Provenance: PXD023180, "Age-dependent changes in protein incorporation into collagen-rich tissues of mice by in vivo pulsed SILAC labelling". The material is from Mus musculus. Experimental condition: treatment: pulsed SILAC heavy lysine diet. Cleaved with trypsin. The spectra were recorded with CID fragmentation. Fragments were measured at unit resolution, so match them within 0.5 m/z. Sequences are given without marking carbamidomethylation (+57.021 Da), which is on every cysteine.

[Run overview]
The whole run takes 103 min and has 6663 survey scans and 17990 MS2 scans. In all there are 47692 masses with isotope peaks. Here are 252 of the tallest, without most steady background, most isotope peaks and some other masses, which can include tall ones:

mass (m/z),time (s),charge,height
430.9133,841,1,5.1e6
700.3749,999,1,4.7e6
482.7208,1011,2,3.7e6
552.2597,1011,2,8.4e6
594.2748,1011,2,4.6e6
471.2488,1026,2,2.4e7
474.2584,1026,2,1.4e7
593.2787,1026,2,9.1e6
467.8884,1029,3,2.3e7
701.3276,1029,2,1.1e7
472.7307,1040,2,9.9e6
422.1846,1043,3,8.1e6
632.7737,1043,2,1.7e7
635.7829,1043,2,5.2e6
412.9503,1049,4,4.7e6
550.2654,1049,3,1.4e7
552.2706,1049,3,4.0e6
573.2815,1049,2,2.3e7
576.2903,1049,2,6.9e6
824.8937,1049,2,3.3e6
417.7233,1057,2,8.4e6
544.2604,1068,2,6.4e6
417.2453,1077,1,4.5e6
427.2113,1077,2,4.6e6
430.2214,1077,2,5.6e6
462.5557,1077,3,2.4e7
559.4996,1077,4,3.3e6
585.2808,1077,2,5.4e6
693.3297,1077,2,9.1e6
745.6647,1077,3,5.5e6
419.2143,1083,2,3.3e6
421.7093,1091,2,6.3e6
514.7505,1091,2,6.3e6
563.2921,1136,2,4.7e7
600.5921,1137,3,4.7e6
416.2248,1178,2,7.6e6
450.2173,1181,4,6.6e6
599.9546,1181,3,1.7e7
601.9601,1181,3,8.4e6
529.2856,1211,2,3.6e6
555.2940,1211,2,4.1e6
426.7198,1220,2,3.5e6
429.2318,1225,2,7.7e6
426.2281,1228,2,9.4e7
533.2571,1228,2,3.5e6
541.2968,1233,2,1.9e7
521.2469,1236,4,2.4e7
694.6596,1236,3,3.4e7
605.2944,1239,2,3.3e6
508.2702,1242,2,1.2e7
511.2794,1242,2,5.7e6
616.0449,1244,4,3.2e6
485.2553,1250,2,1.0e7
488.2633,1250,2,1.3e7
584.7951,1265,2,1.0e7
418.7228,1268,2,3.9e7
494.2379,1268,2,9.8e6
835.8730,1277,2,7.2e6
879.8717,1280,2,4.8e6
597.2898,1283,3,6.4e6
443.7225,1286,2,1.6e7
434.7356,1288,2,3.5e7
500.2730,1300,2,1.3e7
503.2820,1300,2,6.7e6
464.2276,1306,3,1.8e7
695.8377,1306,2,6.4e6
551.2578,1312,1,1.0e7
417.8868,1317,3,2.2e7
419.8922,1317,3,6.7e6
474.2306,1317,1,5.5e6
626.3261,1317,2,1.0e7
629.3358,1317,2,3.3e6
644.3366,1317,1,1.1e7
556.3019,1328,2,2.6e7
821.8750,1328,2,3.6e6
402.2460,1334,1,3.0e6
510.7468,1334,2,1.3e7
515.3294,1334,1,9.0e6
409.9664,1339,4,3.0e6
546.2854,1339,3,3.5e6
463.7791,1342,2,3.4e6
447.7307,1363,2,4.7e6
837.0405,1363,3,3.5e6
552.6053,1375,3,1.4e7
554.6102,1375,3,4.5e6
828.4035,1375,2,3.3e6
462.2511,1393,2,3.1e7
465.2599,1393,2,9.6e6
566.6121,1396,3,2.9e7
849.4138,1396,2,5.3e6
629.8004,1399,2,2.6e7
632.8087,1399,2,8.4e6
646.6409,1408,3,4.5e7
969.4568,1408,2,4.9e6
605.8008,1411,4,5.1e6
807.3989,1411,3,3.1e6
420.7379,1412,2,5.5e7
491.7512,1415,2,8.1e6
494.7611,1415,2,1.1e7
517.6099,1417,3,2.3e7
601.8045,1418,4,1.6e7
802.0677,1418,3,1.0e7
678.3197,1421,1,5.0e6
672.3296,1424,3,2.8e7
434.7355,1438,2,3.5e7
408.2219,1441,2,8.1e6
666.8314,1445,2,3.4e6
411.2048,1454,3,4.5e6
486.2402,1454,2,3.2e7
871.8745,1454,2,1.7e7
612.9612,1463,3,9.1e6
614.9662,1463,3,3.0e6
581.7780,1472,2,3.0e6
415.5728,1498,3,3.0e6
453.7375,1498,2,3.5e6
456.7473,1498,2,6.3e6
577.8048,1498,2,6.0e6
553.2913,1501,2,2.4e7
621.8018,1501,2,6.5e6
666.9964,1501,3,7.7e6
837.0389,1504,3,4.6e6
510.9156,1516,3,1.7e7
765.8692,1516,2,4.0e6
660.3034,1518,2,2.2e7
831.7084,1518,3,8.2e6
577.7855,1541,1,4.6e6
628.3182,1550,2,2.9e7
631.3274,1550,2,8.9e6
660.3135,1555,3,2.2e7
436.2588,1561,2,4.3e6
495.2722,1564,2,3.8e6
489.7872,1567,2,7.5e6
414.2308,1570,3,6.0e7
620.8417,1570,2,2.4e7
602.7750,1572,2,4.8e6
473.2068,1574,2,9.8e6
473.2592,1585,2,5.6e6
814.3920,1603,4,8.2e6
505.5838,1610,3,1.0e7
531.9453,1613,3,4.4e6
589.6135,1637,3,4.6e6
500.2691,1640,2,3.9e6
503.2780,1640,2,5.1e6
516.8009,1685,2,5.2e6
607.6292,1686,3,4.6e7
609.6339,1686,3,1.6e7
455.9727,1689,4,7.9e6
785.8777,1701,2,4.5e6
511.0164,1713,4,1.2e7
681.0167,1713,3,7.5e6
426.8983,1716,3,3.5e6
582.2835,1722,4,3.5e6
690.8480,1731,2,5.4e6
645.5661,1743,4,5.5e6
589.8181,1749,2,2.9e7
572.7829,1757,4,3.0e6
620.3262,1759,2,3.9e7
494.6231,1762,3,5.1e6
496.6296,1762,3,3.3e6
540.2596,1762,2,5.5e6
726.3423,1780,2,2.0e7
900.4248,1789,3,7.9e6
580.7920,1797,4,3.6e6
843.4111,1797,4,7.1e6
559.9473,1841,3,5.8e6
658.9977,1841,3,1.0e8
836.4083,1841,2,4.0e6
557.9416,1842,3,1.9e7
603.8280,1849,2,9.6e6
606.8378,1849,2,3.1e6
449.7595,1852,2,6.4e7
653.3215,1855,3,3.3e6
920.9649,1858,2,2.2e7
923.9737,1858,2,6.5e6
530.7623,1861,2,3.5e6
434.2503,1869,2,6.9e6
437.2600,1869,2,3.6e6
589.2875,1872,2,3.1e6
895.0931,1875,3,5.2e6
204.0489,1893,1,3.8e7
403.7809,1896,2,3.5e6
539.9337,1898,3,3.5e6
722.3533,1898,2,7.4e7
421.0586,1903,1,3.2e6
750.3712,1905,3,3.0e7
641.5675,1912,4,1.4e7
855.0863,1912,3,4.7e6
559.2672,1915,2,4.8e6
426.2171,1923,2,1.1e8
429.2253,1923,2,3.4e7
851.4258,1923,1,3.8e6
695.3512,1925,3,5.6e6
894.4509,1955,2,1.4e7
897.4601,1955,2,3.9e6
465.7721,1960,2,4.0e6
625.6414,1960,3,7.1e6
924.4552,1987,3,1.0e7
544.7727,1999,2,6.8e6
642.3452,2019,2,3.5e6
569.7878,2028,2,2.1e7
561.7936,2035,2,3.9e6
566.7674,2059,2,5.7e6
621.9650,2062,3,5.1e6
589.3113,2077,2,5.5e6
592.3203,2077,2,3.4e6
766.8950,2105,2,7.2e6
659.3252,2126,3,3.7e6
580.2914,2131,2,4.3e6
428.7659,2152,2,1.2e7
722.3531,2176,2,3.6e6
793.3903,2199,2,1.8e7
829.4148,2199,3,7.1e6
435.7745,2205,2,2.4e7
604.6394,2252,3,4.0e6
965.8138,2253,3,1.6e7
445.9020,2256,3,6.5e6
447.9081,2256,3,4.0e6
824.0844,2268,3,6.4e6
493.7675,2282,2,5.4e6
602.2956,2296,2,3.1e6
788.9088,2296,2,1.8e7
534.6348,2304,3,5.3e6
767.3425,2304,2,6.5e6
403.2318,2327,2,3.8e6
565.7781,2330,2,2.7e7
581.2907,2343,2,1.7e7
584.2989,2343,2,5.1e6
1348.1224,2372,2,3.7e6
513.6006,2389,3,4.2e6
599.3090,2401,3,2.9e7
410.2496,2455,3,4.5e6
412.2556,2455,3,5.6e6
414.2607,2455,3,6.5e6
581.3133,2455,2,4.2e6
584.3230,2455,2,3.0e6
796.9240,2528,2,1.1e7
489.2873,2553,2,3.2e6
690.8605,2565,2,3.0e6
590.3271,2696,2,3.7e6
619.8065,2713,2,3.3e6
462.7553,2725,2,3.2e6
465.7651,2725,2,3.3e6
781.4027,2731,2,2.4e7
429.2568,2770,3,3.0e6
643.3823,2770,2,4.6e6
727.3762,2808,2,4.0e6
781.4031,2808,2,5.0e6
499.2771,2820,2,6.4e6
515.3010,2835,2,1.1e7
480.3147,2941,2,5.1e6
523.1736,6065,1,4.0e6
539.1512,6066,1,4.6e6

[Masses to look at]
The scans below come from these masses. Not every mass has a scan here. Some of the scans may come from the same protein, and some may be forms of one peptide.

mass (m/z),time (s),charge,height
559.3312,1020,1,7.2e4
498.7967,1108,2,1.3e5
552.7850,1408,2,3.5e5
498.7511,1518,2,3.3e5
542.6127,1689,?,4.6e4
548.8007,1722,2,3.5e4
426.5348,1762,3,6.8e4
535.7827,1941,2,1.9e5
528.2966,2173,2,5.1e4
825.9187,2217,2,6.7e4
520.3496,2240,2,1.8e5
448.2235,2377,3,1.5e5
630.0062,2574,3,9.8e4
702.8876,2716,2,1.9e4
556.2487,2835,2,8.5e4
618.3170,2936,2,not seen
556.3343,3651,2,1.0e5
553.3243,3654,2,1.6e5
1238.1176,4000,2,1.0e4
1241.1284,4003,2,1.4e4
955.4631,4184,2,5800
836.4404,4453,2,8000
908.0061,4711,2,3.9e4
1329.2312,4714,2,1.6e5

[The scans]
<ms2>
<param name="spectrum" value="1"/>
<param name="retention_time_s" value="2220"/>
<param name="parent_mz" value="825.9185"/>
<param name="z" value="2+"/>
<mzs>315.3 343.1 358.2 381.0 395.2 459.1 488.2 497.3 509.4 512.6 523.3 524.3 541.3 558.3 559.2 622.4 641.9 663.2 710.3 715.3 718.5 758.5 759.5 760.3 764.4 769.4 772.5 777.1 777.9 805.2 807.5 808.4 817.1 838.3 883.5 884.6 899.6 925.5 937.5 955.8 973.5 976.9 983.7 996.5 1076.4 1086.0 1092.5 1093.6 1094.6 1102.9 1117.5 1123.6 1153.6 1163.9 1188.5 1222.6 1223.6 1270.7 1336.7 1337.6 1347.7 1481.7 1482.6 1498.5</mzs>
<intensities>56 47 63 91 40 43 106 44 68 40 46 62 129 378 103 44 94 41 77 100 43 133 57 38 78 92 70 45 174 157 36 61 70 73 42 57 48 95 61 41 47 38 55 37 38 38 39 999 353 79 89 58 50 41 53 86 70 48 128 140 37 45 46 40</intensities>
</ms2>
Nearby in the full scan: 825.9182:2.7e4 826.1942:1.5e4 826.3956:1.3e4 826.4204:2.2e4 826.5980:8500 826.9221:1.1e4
Shortlist:
1. TNVNEPASDTLQEVK[Label:13C(6)], probability 99%
Protein: Chymase (Cma1, P21844)
Assigned peaks:
m/z 509.4: y4
m/z 622.4: y5
m/z 925.5: y8
m/z 996.5: y9
m/z 1093.6: y10
m/z 1222.6: y11
m/z 1336.7: y12
m/z 718.5: y13^2
m/z 315.3: b3
m/z 558.3: b5
m/z 1270.7: b12
m/z 541.3: b5-17
m/z 1481.7: b14-17
m/z 817.1: parent-18^2
m/z 559.2: b5 M+1
m/z 1094.6: y10 M+1
m/z 1223.6: y11 M+1
m/z 1482.6: b14-17 M+1

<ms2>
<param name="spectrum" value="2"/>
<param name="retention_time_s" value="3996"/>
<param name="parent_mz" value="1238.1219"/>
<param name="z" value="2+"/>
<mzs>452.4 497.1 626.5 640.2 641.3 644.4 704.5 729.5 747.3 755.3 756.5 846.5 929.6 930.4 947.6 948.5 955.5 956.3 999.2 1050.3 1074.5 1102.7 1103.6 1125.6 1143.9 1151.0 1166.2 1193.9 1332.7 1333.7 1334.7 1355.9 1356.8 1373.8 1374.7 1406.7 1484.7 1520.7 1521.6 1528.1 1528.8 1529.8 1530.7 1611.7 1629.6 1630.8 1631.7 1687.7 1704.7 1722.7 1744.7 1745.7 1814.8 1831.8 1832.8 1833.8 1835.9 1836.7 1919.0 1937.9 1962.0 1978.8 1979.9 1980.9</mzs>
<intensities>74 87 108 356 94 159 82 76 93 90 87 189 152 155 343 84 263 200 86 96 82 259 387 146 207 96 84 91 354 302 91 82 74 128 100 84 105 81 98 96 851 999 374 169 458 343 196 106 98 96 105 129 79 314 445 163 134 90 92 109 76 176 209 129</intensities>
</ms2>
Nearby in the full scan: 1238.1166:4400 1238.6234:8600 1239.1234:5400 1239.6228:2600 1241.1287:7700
Shortlist:
1. VGLVQFSDTPVTEFSLDTYQTK, probability 99%
Protein: Collagen alpha-3(VI) chain (Col6a3, E9PWQ3)
Assigned peaks:
m/z 640.2: y5
m/z 755.3: y6
m/z 955.5: y8
m/z 1102.7: y9
m/z 1332.7: y11
m/z 1528.8: y13
m/z 1629.6: y14
m/z 1744.7: y15
m/z 1831.8: y16
m/z 1978.8: y17
m/z 1103.6: y19^2
m/z 497.1: b5
m/z 644.4: b6
m/z 846.5: b8
m/z 947.6: b9
m/z 1373.8: b13
m/z 1520.7: b14
m/z 1835.9: b17
m/z 1611.7: y14-18
m/z 1814.8: y16-17
m/z 1962.0: y17-17
m/z 626.5: b6-18
m/z 929.6: b9-18
m/z 930.4: b9-17
m/z 1125.6: b11-18
m/z 1919.0: b18-18
m/z 641.3: y5 M+1
m/z 948.5: b9 M+1
m/z 956.3: y8 M+1
m/z 1333.7: y11 M+1
m/z 1374.7: b13 M+1
m/z 1529.8: y13 M+1
m/z 1630.8: y14 M+1
m/z 1745.7: y15 M+1
m/z 1836.7: b17 M+1
m/z 1979.9: y17 M+1

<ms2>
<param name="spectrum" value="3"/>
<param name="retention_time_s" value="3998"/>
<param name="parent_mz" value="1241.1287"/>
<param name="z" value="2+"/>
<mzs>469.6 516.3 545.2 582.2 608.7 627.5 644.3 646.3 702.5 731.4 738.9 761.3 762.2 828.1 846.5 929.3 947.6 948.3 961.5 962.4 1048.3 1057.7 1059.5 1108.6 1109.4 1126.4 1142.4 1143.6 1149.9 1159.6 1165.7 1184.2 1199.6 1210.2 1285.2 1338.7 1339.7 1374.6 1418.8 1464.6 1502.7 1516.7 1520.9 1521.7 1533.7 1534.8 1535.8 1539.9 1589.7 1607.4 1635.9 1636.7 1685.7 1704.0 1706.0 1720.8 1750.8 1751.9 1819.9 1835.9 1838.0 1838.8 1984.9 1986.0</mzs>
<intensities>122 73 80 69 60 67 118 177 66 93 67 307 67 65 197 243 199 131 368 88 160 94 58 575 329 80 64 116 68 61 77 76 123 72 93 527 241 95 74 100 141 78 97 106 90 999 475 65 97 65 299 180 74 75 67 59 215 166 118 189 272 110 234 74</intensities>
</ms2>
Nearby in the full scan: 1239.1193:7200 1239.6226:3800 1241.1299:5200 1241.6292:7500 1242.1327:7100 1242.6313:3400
Against scan 2, the neutral mass is about 6.01 Da heavier. Recurring here: that scan's b6, b8, b9, b14 and b17. Moved by the same mass: that scan's y5 to 646.3, y6 to 761.3, y8 to 961.5, y9 to 1108.6, y11 to 1338.7.
Shortlist:
1. VGLVQFSDTPVTEFSLDTYQTK[Label:13C(6)], probability 99%
Protein: Collagen alpha-3(VI) chain (Col6a3, E9PWQ3)
Assigned peaks:
m/z 545.2: y4
m/z 646.3: y5
m/z 761.3: y6
m/z 961.5: y8
m/z 1108.6: y9
m/z 1338.7: y11
m/z 1534.8: y13
m/z 1635.9: y14
m/z 1750.8: y15
m/z 1838.0: y16
m/z 1984.9: y17
m/z 644.3: b6
m/z 731.4: b7
m/z 846.5: b8
m/z 947.6: b9
m/z 1143.6: b11
m/z 1520.9: b14
m/z 1720.8: b16
m/z 1835.9: b17
m/z 1516.7: y13-18
m/z 1819.9: y16-18
m/z 627.5: b6-17
m/z 1502.7: b14-18
m/z 1589.7: b15-18
m/z 762.2: y6 M+1
m/z 962.4: y8 M+1
m/z 1339.7: y11 M+1
m/z 1535.8: y13 M+1
m/z 1636.7: y14 M+1
m/z 1751.9: y15 M+1
m/z 1838.8: y16 M+1
m/z 1986.0: y17 M+1

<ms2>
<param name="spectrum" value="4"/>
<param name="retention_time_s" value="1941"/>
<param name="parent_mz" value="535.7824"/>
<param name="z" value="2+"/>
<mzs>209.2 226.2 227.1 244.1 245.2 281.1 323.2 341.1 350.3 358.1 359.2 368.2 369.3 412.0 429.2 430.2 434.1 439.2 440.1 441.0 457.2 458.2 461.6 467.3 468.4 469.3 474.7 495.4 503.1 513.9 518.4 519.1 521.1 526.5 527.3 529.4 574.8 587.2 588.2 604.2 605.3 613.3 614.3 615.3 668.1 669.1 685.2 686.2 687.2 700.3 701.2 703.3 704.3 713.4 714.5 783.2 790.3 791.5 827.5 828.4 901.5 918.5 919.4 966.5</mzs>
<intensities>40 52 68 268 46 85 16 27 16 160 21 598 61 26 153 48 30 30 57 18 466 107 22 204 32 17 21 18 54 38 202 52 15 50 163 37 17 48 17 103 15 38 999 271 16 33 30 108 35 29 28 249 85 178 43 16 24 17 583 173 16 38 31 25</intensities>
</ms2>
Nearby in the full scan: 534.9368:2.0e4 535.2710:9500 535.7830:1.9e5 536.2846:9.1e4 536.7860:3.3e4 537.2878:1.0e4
Shortlist:
1. DQNVFVSQK[Label:13C(6)], probability 99%
Protein: Collagen alpha-3(VI) chain (Col6a3, E9PWQ3)
Assigned peaks:
m/z 281.1: y2
m/z 368.2: y3
m/z 467.3: y4
m/z 614.3: y5
m/z 713.4: y6
m/z 827.5: y7
m/z 244.1: b2
m/z 358.1: b3
m/z 457.2: b4
m/z 604.2: b5
m/z 703.3: b6
m/z 790.3: b7
m/z 918.5: b8
m/z 226.2: b2-18
m/z 227.1: b2-17
m/z 341.1: b3-17
m/z 439.2: b4-18
m/z 440.1: b4-17
m/z 587.2: b5-17
m/z 686.2: b6-17
m/z 429.2: a4
m/z 359.2: b3 M+1
m/z 369.3: y3 M+1
m/z 441.0: b4-17 M+1
m/z 458.2: b4 M+1
m/z 468.4: y4 M+1
m/z 588.2: b5-17 M+1
m/z 605.3: b5 M+1
m/z 615.3: y5 M+1
m/z 687.2: b6-17 M+1
m/z 704.3: b6 M+1
m/z 714.5: y6 M+1
m/z 828.4: y7 M+1

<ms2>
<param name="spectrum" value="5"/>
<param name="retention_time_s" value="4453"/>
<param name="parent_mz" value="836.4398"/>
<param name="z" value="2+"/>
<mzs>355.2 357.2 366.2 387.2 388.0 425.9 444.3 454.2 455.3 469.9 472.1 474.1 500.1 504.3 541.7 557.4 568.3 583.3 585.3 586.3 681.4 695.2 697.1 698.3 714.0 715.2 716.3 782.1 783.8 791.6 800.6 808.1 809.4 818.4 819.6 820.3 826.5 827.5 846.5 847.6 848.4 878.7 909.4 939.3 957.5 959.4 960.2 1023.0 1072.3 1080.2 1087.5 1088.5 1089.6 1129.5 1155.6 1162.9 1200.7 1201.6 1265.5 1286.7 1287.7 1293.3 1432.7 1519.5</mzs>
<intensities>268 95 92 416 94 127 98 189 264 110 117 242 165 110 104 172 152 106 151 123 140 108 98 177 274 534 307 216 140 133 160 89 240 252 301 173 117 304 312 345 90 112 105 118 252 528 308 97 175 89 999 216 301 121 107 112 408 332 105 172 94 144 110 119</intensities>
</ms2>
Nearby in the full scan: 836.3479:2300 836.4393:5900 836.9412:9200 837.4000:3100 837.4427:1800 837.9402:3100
Shortlist:
1. EDQVIQLMNTIFSK[Label:13C(6)], probability 99%
Protein: Dolichyl-diphosphooligosaccharide--protein glycosyltransferase subunit 2 (Rpn2, Q9DBG6)
Assigned peaks:
m/z 387.2: y3
m/z 715.2: y6
m/z 846.5: y7
m/z 959.4: y8
m/z 1087.5: y9
m/z 1200.7: y10
m/z 472.1: b4
m/z 585.3: b5
m/z 826.5: b7
m/z 957.5: b8
m/z 1432.7: b12
m/z 583.3: y5-18
m/z 355.2: b3-18
m/z 454.2: b4-18
m/z 568.3: b5-17
m/z 809.4: b7-17
m/z 939.3: b8-18
m/z 827.5: parent-18^2
m/z 716.3: y6 M+1
m/z 1088.5: y9 M+1
m/z 1201.6: y10 M+1

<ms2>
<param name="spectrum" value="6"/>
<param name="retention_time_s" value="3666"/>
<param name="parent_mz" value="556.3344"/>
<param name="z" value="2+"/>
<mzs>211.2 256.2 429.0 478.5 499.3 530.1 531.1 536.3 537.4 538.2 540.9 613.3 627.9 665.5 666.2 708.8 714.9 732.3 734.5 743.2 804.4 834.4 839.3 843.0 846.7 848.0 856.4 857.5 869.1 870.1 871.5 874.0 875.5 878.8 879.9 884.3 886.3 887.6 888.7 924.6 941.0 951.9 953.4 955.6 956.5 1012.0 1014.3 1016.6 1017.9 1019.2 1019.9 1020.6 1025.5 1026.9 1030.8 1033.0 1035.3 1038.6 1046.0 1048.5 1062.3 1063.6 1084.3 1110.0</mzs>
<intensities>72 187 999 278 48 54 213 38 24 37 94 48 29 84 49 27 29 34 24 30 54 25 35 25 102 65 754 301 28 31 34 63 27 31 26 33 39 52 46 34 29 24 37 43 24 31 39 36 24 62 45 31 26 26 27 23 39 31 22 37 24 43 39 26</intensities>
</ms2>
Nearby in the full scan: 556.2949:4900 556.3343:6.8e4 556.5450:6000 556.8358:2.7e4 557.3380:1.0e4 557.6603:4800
Shortlist:
1. GVVPFIFQAK[Label:13C(6)], probability 60%
Protein: Collagen alpha-3(VI) chain (Col6a3, E9PWQ3), if the peptide is right
Assigned peaks:
m/z 499.3: y4
m/z 856.4: y7
m/z 429.0: y7^2
m/z 955.6: y8
m/z 478.5: y8^2
m/z 256.2: b3
m/z 613.3: b6
m/z 871.5: b8-17
m/z 857.5: y7 M+1
m/z 956.5: y8 M+1

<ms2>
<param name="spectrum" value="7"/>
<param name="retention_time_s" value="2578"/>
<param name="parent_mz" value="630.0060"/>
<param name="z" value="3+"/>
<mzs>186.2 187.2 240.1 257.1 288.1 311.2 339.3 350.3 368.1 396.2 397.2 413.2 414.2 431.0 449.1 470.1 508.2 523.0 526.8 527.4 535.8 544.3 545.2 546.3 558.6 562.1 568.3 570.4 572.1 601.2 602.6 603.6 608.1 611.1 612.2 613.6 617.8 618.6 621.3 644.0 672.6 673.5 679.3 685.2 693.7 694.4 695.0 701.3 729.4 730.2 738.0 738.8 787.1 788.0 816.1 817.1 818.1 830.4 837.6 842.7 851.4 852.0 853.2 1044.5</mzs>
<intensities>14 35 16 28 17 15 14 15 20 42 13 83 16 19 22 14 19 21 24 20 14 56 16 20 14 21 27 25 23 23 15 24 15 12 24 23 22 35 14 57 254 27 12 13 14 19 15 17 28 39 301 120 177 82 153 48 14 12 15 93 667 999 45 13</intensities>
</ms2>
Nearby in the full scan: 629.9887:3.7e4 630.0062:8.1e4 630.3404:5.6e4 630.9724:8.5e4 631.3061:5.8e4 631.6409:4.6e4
Shortlist:
1. SVEDAQDVSLALTQKGVK, probability 90%
Protein: Collagen alpha-3(VI) chain (Col6a3, E9PWQ3)
Assigned peaks:
m/z 787.1: y15^2
m/z 851.4: y16^2
m/z 601.2: y17^3
m/z 187.2: b2
m/z 842.7: y16-18^2
m/z 612.2: b6-18
m/z 413.2: b4-18 or y4-18

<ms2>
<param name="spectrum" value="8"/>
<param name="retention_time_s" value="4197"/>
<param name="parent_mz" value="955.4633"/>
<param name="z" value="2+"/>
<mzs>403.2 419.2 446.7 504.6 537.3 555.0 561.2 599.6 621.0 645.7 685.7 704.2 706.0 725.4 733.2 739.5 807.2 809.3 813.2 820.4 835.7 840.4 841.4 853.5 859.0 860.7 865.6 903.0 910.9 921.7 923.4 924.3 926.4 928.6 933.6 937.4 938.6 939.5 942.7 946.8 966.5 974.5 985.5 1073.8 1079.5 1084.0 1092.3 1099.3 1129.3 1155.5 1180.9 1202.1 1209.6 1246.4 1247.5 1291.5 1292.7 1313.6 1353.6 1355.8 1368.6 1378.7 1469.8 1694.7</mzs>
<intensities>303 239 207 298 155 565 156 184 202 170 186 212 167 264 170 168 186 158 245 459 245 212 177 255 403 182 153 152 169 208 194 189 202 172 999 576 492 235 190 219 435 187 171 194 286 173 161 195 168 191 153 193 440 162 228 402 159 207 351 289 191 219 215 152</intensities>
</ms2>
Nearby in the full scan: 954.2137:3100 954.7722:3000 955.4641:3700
Shortlist:
1. TPDQIM[Oxidation]ELFDSITYSK[Label:13C(6)], probability 55%
Protein: Aminopeptidase N (Anpep, P97449), if the peptide is right
Assigned peaks:
m/z 403.2: y3
m/z 704.2: y6
m/z 966.5: y8
m/z 1079.5: y9
m/z 1355.8: y11
m/z 555.0: b5
m/z 1694.7: y14-17
m/z 537.3: b5-18
m/z 813.2: b7-18
m/z 926.4: b8-18
m/z 946.8: parent-18^2

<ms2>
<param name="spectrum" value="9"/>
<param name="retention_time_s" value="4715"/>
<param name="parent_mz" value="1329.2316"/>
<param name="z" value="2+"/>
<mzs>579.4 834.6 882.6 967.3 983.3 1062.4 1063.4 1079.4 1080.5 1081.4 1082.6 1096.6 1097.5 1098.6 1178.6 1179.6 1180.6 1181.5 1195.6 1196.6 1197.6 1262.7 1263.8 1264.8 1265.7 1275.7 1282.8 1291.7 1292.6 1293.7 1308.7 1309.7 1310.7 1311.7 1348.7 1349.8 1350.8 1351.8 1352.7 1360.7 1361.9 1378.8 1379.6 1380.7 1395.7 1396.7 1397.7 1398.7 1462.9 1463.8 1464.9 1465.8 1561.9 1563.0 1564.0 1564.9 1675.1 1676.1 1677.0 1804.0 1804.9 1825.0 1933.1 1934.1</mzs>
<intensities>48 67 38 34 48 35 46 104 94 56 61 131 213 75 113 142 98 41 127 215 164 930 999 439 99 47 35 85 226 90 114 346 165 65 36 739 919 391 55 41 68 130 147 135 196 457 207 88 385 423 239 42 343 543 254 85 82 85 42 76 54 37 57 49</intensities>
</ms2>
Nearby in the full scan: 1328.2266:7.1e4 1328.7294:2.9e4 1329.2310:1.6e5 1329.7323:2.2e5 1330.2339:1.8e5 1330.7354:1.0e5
Shortlist:
1. NANPSELEQIVLSPAFILAAESLPK[Label:13C(6)], probability 90%
Protein: Collagen alpha-3(VI) chain (Col6a3, E9PWQ3)
Assigned peaks:
m/z 579.4: y5
m/z 834.6: y8
m/z 1262.7: y12
m/z 1349.8: y13
m/z 1462.9: y14
m/z 1561.9: y15
m/z 1675.1: y16
m/z 1179.6: y22^2
m/z 1096.6: b10
m/z 1195.6: b11
m/z 1308.7: b12
m/z 1395.7: b13
m/z 1079.4: b10-17
m/z 1178.6: b11-17
m/z 1291.7: b12-17
m/z 1378.8: b13-17
m/z 1463.8: y14 M+1
m/z 1676.1: y16 M+1

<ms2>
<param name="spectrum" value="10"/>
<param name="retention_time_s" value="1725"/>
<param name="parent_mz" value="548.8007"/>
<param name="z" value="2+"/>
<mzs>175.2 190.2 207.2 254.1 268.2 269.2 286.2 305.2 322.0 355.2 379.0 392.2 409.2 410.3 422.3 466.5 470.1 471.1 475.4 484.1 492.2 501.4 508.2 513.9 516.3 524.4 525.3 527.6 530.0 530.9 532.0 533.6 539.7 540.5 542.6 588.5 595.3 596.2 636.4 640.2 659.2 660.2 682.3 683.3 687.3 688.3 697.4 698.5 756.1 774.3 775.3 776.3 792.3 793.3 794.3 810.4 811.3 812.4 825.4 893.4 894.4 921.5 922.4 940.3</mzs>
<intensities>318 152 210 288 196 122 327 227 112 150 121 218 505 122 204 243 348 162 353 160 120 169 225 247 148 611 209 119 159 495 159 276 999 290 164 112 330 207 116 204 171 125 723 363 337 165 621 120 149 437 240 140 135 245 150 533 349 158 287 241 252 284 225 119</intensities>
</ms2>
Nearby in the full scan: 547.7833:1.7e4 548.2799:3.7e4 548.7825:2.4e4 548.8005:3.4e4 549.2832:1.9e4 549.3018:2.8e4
Shortlist:
1. GTIQGGLDTTK[Label:13C(6)], probability 99%
Protein: Perilipin-4 (Plin4, O88492)
Assigned peaks:
m/z 355.2: y3
m/z 640.2: y6
m/z 697.4: y7
m/z 921.5: y9-17
m/z 254.1: y2 or b3-18
m/z 470.1: y4 or y9^2
m/z 825.4: y8 or b9-18
m/z 539.7: parent-18^2
m/z 698.5: y7 M+1

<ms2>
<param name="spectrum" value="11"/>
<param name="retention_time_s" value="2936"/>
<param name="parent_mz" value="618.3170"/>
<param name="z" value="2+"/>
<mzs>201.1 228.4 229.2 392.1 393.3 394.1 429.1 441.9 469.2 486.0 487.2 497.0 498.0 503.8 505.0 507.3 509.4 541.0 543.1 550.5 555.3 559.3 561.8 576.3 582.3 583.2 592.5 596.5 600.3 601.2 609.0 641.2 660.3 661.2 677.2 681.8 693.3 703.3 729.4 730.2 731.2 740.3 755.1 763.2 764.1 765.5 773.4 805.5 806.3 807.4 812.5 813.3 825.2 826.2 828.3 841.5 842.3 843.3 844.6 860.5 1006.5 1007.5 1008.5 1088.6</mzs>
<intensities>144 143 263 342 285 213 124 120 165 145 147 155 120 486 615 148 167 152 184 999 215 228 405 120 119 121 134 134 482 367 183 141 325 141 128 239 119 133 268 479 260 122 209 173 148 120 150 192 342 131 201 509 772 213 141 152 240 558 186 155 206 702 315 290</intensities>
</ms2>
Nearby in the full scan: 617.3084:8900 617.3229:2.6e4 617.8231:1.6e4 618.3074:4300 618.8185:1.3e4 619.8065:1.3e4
Shortlist:
1. VEFSLTDYGAK[Label:13C(6)], probability 99%
Protein: Collagen alpha-3(VI) chain (Col6a3, E9PWQ3)
Assigned peaks:
m/z 559.3: y5
m/z 660.3: y6
m/z 773.4: y7
m/z 860.5: y8
m/z 1007.5: y9
m/z 229.2: b2
m/z 576.3: b5
m/z 677.2: b6
m/z 201.1: a2
m/z 661.2: y6 M+1
m/z 1008.5: y9 M+1

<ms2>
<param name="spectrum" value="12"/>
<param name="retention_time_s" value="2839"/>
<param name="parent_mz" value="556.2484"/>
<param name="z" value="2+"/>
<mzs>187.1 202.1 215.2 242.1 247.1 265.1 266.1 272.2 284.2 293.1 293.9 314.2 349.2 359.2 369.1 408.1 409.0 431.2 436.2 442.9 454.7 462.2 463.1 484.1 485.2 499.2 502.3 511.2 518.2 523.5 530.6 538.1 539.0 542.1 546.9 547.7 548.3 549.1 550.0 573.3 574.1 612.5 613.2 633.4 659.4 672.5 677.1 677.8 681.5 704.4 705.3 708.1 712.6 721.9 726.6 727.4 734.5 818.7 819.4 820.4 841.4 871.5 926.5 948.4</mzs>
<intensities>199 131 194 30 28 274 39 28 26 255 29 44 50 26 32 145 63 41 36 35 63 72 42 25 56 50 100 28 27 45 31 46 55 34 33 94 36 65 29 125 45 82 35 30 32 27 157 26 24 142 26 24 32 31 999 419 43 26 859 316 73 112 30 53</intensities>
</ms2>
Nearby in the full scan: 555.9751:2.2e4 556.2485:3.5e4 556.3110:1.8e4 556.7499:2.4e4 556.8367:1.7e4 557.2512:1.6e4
Shortlist:
1. YEDMAAFMK[Label:13C(6)], probability 99%
Protein: 14-3-3 protein sigma (Sfn, O70456)
Assigned peaks:
m/z 284.2: y2
m/z 431.2: y3
m/z 502.3: y4
m/z 573.3: y5
m/z 704.4: y6
m/z 819.4: y7
m/z 948.4: y8
m/z 293.1: b2
m/z 408.1: b3
m/z 485.2: y4-17
m/z 265.1: a2
m/z 511.2: a4
m/z 574.1: y5 M+1
m/z 705.3: y6 M+1
m/z 820.4: y7 M+1

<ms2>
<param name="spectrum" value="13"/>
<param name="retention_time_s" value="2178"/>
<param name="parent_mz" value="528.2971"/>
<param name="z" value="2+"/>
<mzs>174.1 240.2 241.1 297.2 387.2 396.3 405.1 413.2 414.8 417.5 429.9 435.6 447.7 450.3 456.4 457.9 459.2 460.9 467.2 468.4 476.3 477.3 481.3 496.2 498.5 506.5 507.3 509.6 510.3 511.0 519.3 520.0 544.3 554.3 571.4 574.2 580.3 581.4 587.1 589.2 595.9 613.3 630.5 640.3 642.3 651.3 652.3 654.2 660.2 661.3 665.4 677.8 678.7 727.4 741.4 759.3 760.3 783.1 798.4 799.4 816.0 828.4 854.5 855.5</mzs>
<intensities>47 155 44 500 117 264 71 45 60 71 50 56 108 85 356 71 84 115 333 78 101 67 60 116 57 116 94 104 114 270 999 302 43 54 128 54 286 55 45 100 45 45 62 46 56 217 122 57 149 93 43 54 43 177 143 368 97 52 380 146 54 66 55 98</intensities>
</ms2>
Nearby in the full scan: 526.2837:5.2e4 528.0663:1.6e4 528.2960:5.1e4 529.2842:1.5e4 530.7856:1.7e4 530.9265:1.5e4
Shortlist:
1. GSIM[Oxidation]ALAVGSK[Label:13C(6)], probability 99%
Protein: Collagen alpha-3(VI) chain (Col6a3, E9PWQ3)
Assigned peaks:
m/z 297.2: y3
m/z 396.3: y4
m/z 467.2: y5
m/z 580.3: y6
m/z 651.3: y7
m/z 798.4: y8
m/z 456.4: y9^2
m/z 405.1: b4
m/z 476.3: b5
m/z 589.2: b6
m/z 660.2: b7
m/z 759.3: b8
m/z 387.2: b4-18
m/z 642.3: b7-18
m/z 741.4: b8-18
m/z 240.2: y2 or b3-18
m/z 519.3: parent-18^2
m/z 468.4: y5 M+1
m/z 581.4: y6 M+1
m/z 652.3: y7 M+1
m/z 760.3: b8 M+1
m/z 799.4: y8 M+1

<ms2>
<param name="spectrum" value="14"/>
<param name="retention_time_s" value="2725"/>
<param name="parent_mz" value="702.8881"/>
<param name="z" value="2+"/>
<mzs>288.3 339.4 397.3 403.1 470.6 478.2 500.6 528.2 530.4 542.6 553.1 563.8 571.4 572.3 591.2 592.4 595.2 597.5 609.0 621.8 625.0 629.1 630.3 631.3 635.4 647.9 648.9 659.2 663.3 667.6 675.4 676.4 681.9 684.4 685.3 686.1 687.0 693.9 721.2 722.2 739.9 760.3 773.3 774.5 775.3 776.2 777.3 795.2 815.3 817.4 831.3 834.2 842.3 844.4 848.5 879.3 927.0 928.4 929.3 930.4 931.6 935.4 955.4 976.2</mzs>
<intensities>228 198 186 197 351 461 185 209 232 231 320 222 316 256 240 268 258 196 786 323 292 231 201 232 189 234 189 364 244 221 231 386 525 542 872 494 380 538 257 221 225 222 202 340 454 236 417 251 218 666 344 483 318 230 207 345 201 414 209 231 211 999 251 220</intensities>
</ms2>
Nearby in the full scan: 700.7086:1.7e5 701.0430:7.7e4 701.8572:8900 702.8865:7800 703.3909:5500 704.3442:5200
Shortlist:
1. STPAITLENPDIK[Label:13C(6)], probability 99%
Protein: NADH-cytochrome b5 reductase 3 (Cyb5r3, Q9DCN2)
Assigned peaks:
m/z 478.2: y4
m/z 592.4: y5
m/z 721.2: y6
m/z 834.2: y7
m/z 935.4: y8
m/z 609.0: y11^2
m/z 571.4: b6
m/z 684.4: b7
m/z 693.9: parent-18^2

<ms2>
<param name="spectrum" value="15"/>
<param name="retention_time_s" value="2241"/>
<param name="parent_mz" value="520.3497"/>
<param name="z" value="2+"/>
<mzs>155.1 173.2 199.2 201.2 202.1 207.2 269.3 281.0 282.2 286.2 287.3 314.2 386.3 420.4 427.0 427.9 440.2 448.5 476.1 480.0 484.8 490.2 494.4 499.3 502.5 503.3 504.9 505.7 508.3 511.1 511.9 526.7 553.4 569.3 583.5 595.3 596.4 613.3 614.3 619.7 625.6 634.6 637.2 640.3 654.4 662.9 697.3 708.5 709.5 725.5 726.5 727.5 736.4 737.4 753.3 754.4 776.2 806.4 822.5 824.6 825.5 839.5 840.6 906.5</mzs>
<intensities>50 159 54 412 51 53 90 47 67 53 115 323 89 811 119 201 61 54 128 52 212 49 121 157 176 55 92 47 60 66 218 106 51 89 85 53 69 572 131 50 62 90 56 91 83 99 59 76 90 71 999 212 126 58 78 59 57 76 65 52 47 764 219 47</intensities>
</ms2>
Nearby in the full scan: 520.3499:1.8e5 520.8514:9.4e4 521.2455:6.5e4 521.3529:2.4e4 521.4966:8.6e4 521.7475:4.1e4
Shortlist:
1. AEILNLVK[Label:13C(6)]K[Label:13C(6)], probability 99%
Protein: Collagen alpha-3(VI) chain (Col6a3, E9PWQ3)
Assigned peaks:
m/z 287.3: y2
m/z 386.3: y3
m/z 499.3: y4
m/z 613.3: y5
m/z 726.5: y6
m/z 839.5: y7
m/z 420.4: y7^2
m/z 484.8: y8^2
m/z 201.2: b2
m/z 314.2: b3
m/z 427.0: b4
m/z 654.4: b6
m/z 753.3: b7
m/z 269.3: y2-18
m/z 595.3: y5-18
m/z 596.4: y5-17
m/z 708.5: y6-18
m/z 709.5: y6-17
m/z 822.5: y7-17
m/z 637.2: b6-17
m/z 736.4: b7-17
m/z 173.2: a2
m/z 286.2: a3
m/z 614.3: y5 M+1
m/z 727.5: y6 M+1
m/z 737.4: b7-17 M+1
m/z 840.6: y7 M+1

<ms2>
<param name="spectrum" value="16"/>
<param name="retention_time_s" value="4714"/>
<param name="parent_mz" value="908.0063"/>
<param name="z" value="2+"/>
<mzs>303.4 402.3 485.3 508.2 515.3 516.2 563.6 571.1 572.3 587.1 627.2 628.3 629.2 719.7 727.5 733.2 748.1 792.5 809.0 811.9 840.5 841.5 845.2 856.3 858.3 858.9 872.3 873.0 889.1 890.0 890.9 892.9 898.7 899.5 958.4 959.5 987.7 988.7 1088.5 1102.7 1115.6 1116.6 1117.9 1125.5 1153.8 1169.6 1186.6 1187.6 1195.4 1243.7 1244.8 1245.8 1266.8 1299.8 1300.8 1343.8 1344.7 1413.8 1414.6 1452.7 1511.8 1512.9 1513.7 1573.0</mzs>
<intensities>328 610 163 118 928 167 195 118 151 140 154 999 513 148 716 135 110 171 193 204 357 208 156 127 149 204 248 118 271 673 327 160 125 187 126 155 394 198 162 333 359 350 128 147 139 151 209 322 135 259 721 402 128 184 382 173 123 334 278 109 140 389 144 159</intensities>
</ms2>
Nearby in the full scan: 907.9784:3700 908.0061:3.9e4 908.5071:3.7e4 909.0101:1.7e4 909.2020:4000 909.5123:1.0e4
Shortlist:
1. IEDNVQ[Deamidated]QFLVLLVAGR, probability 50%
2. IEDNVQQ[Deamidated]FLVLLVAGR, probability 45%
Protein: Collagen alpha-3(VI) chain (Col6a3, E9PWQ3)
Assigned peaks (best match):
m/z 402.3: y4
m/z 515.3: y5
m/z 628.3: y6
m/z 727.5: y7
m/z 840.5: y8
m/z 987.7: y9
m/z 1115.6: y10
m/z 1244.8: y11
m/z 1343.8: y12
m/z 1573.0: y14
m/z 1088.5: b9
m/z 1187.6: b10
m/z 1300.8: b11
m/z 1413.8: b12
m/z 1512.9: b13
m/z 958.4: b8-17
m/z 1169.6: b10-18
m/z 516.2: y5 M+1
m/z 629.2: y6 M+1
m/z 841.5: y8 M+1
m/z 988.7: y9 M+1
m/z 1245.8: y11 M+1
m/z 1344.7: y12 M+1
m/z 1414.6: b12 M+1
m/z 1513.7: b13 M+1

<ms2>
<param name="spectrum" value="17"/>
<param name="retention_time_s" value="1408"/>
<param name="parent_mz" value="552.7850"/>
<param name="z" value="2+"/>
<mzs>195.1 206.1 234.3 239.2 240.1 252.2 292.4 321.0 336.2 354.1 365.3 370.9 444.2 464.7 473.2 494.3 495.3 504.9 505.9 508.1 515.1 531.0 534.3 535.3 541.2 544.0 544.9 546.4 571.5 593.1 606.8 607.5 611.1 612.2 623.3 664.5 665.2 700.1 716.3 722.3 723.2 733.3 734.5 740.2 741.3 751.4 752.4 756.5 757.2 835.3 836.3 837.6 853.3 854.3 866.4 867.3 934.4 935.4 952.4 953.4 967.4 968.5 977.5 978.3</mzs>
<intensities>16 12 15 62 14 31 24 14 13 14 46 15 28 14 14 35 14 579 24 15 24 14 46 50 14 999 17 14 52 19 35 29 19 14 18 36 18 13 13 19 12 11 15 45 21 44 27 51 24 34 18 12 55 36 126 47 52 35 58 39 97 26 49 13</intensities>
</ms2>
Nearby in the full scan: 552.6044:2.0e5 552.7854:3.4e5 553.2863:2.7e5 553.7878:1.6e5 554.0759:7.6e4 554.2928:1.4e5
Shortlist:
1. HTDQEELVK[Label:13C(6)], probability 99%
Protein: Collagen alpha-3(VI) chain (Col6a3, E9PWQ3)
Assigned peaks:
m/z 252.2: y2
m/z 365.3: y3
m/z 494.3: y4
m/z 751.4: y6
m/z 866.4: y7
m/z 967.4: y8
m/z 740.2: b6
m/z 853.3: b7
m/z 952.4: b8
m/z 835.3: b7-18
m/z 934.4: b8-18
m/z 544.0: parent-18^2
m/z 495.3: y4 M+1
m/z 741.3: b6 M+1
m/z 752.4: y6 M+1
m/z 854.3: b7 M+1
m/z 867.3: y7 M+1
m/z 953.4: b8 M+1
m/z 968.5: y8 M+1

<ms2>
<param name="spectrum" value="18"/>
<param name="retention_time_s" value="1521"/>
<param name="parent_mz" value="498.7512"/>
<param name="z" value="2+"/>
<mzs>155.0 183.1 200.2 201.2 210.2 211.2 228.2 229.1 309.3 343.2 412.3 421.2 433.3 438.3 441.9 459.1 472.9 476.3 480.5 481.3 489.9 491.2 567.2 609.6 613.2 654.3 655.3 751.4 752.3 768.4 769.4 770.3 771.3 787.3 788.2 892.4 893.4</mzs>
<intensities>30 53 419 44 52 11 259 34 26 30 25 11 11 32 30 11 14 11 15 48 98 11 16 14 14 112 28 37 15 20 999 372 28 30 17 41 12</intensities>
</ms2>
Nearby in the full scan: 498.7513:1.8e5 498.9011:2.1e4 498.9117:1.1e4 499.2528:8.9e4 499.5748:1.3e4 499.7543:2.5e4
Shortlist:
1. NIDSEEVGK[Label:13C(6)], probability 99%
Protein: Collagen alpha-3(VI) chain (Col6a3, E9PWQ3)
Assigned peaks:
m/z 309.3: y3
m/z 438.3: y4
m/z 654.3: y6
m/z 769.4: y7
m/z 441.9: y8^2
m/z 228.2: b2
m/z 343.2: b3
m/z 787.3: b7
m/z 751.4: y7-18
m/z 412.3: b4-18
m/z 200.2: a2
m/z 489.9: parent-18^2
m/z 655.3: y6 M+1
m/z 752.3: y7-18 M+1
m/z 770.3: y7 M+1
m/z 788.2: b7 M+1

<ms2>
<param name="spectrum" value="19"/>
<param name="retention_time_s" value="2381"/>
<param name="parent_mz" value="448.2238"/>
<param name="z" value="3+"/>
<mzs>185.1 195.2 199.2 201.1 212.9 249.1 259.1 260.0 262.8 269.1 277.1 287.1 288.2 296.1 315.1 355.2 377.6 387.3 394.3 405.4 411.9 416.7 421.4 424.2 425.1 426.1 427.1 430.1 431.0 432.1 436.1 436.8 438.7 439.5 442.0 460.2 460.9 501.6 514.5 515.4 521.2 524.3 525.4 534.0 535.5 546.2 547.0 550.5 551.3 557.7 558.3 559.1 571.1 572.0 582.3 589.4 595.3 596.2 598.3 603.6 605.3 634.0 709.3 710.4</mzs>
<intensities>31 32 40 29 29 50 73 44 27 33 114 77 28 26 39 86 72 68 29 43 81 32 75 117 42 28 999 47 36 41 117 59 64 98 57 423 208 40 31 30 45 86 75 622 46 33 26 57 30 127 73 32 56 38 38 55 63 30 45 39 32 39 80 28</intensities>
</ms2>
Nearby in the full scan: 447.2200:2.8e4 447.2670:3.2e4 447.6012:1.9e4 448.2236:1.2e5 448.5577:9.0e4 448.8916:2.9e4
Shortlist:
1. M[Oxidation]EFPLNAHFSK[Label:13C(6)], probability 99%
Protein: Collagen alpha-3(VI) chain (Col6a3, E9PWQ3)
Assigned peaks:
m/z 387.3: y3
m/z 524.3: y4
m/z 595.3: y5
m/z 709.3: y6
m/z 355.2: y6^2
m/z 411.9: y7^2
m/z 460.2: y8^2
m/z 534.0: y9^2
m/z 277.1: b2
m/z 424.2: b3
m/z 521.2: b4
m/z 259.1: b2-18
m/z 249.1: a2
m/z 425.1: b3 M+1
m/z 596.2: y5 M+1
m/z 710.4: y6 M+1

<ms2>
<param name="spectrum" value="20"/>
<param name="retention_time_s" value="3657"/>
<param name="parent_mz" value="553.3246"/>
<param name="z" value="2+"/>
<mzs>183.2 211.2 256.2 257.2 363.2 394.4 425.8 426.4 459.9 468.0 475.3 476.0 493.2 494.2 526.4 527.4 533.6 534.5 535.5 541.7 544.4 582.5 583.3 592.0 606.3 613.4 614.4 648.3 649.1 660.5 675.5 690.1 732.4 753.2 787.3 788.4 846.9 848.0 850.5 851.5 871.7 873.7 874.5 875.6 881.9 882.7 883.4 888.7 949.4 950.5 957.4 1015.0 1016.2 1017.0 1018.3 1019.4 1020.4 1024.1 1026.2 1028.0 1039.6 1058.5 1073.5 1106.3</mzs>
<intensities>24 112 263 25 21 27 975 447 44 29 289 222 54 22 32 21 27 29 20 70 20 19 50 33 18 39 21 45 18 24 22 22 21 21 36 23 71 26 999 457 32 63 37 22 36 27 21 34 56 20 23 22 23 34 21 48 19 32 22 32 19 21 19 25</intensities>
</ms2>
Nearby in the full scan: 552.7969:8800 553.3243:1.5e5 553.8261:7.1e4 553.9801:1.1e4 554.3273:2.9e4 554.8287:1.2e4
Shortlist:
1. GVVPFIFQAK, probability 99%
Protein: Collagen alpha-3(VI) chain (Col6a3, E9PWQ3)
Assigned peaks:
m/z 493.2: y4
m/z 850.5: y7
m/z 425.8: y7^2
m/z 256.2: b3
m/z 613.4: b6
m/z 732.4: a7
m/z 475.3: y4-18 or y8^2
m/z 494.2: y4 M+1
m/z 614.4: b6 M+1
m/z 851.5: y7 M+1

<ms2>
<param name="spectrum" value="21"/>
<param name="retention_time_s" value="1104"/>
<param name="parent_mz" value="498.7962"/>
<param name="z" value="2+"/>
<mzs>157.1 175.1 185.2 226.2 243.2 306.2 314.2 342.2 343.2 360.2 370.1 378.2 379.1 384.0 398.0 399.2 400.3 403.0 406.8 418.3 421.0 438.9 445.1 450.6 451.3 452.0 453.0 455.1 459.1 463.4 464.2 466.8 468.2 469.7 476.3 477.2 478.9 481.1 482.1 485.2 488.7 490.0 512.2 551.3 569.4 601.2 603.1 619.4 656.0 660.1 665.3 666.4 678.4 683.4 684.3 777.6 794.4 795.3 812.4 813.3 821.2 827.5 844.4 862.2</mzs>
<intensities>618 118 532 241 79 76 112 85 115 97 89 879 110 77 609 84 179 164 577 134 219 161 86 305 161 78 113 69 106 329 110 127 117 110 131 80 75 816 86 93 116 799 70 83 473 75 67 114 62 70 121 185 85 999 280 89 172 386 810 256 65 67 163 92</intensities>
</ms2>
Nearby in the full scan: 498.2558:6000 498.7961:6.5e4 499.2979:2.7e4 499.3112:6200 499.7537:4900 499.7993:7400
Shortlist:
1. ALENGK[Label:13C(6)]PQK[Label:13C(6)], probability 99%
Protein: Very long chain fatty acid elongase 4 (Elovl4, Q9EQC4)
Assigned peaks:
m/z 378.2: y3
m/z 512.2: y4
m/z 569.4: y5
m/z 683.4: y6
m/z 342.2: y6^2
m/z 812.4: y7
m/z 406.8: y7^2
m/z 463.4: y8^2
m/z 185.2: b2
m/z 314.2: b3
m/z 485.2: b5
m/z 619.4: b6
m/z 844.4: b8
m/z 360.2: y3-18
m/z 794.4: y7-18
m/z 468.2: b5-17
m/z 601.2: b6-18
m/z 827.5: b8-17
m/z 157.1: a2
m/z 490.0: parent-18^2
m/z 379.1: y3 M+1
m/z 684.3: y6 M+1
m/z 813.3: y7 M+1

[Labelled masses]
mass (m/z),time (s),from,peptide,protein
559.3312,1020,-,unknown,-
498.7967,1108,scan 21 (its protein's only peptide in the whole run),ALENGK[Label:13C(6)]PQK[Label:13C(6)],Elovl4 (rests on one peptide)
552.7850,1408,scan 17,HTDQEELVK[Label:13C(6)],Col6a3
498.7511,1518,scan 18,NIDSEEVGK[Label:13C(6)],Col6a3
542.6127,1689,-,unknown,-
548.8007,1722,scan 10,GTIQGGLDTTK[Label:13C(6)],Plin4
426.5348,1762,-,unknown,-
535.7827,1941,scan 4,DQNVFVSQK[Label:13C(6)],Col6a3
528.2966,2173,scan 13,GSIM[Oxidation]ALAVGSK[Label:13C(6)],Col6a3
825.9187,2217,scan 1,TNVNEPASDTLQEVK[Label:13C(6)],Cma1
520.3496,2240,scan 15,AEILNLVK[Label:13C(6)]K[Label:13C(6)],Col6a3
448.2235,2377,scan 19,M[Oxidation]EFPLNAHFSK[Label:13C(6)],Col6a3
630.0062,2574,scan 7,SVEDAQDVSLALTQKGVK,Col6a3
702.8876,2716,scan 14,STPAITLENPDIK[Label:13C(6)],Cyb5r3
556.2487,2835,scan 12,YEDMAAFMK[Label:13C(6)],Sfn
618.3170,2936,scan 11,VEFSLTDYGAK[Label:13C(6)],Col6a3
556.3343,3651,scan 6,GVVPFIFQAK[Label:13C(6)] (uncertain),"Col6a3, if the peptide is right"
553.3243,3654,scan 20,GVVPFIFQAK,Col6a3
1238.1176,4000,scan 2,VGLVQFSDTPVTEFSLDTYQTK,Col6a3
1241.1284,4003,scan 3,VGLVQFSDTPVTEFSLDTYQTK[Label:13C(6)],Col6a3
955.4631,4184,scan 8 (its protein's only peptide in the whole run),TPDQIM[Oxidation]ELFDSITYSK[Label:13C(6)] (uncertain),"Anpep, if the peptide is right (rests on one peptide)"
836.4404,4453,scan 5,EDQVIQLMNTIFSK[Label:13C(6)],Rpn2
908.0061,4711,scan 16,IEDNVQ[Deamidated]QFLVLLVAGR (site uncertain),Col6a3
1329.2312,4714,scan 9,NANPSELEQIVLSPAFILAAESLPK[Label:13C(6)],Col6a3

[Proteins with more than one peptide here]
- Scans 2, 3, 4, 7, 9, 11, 13, 15, 16, 17, 18, 19 and 20: 12 peptides of Collagen alpha-3(VI) chain (Col6a3, E9PWQ3). These scans cover residues 574-584, 677-698, 896-904, 935-950, 966-1000, 1279-1289, 1369-1377, 1752-1769, 1777-1785, 1845-1853 and 2682-2692 of its 3284 residues. Scan 6 may belong here too.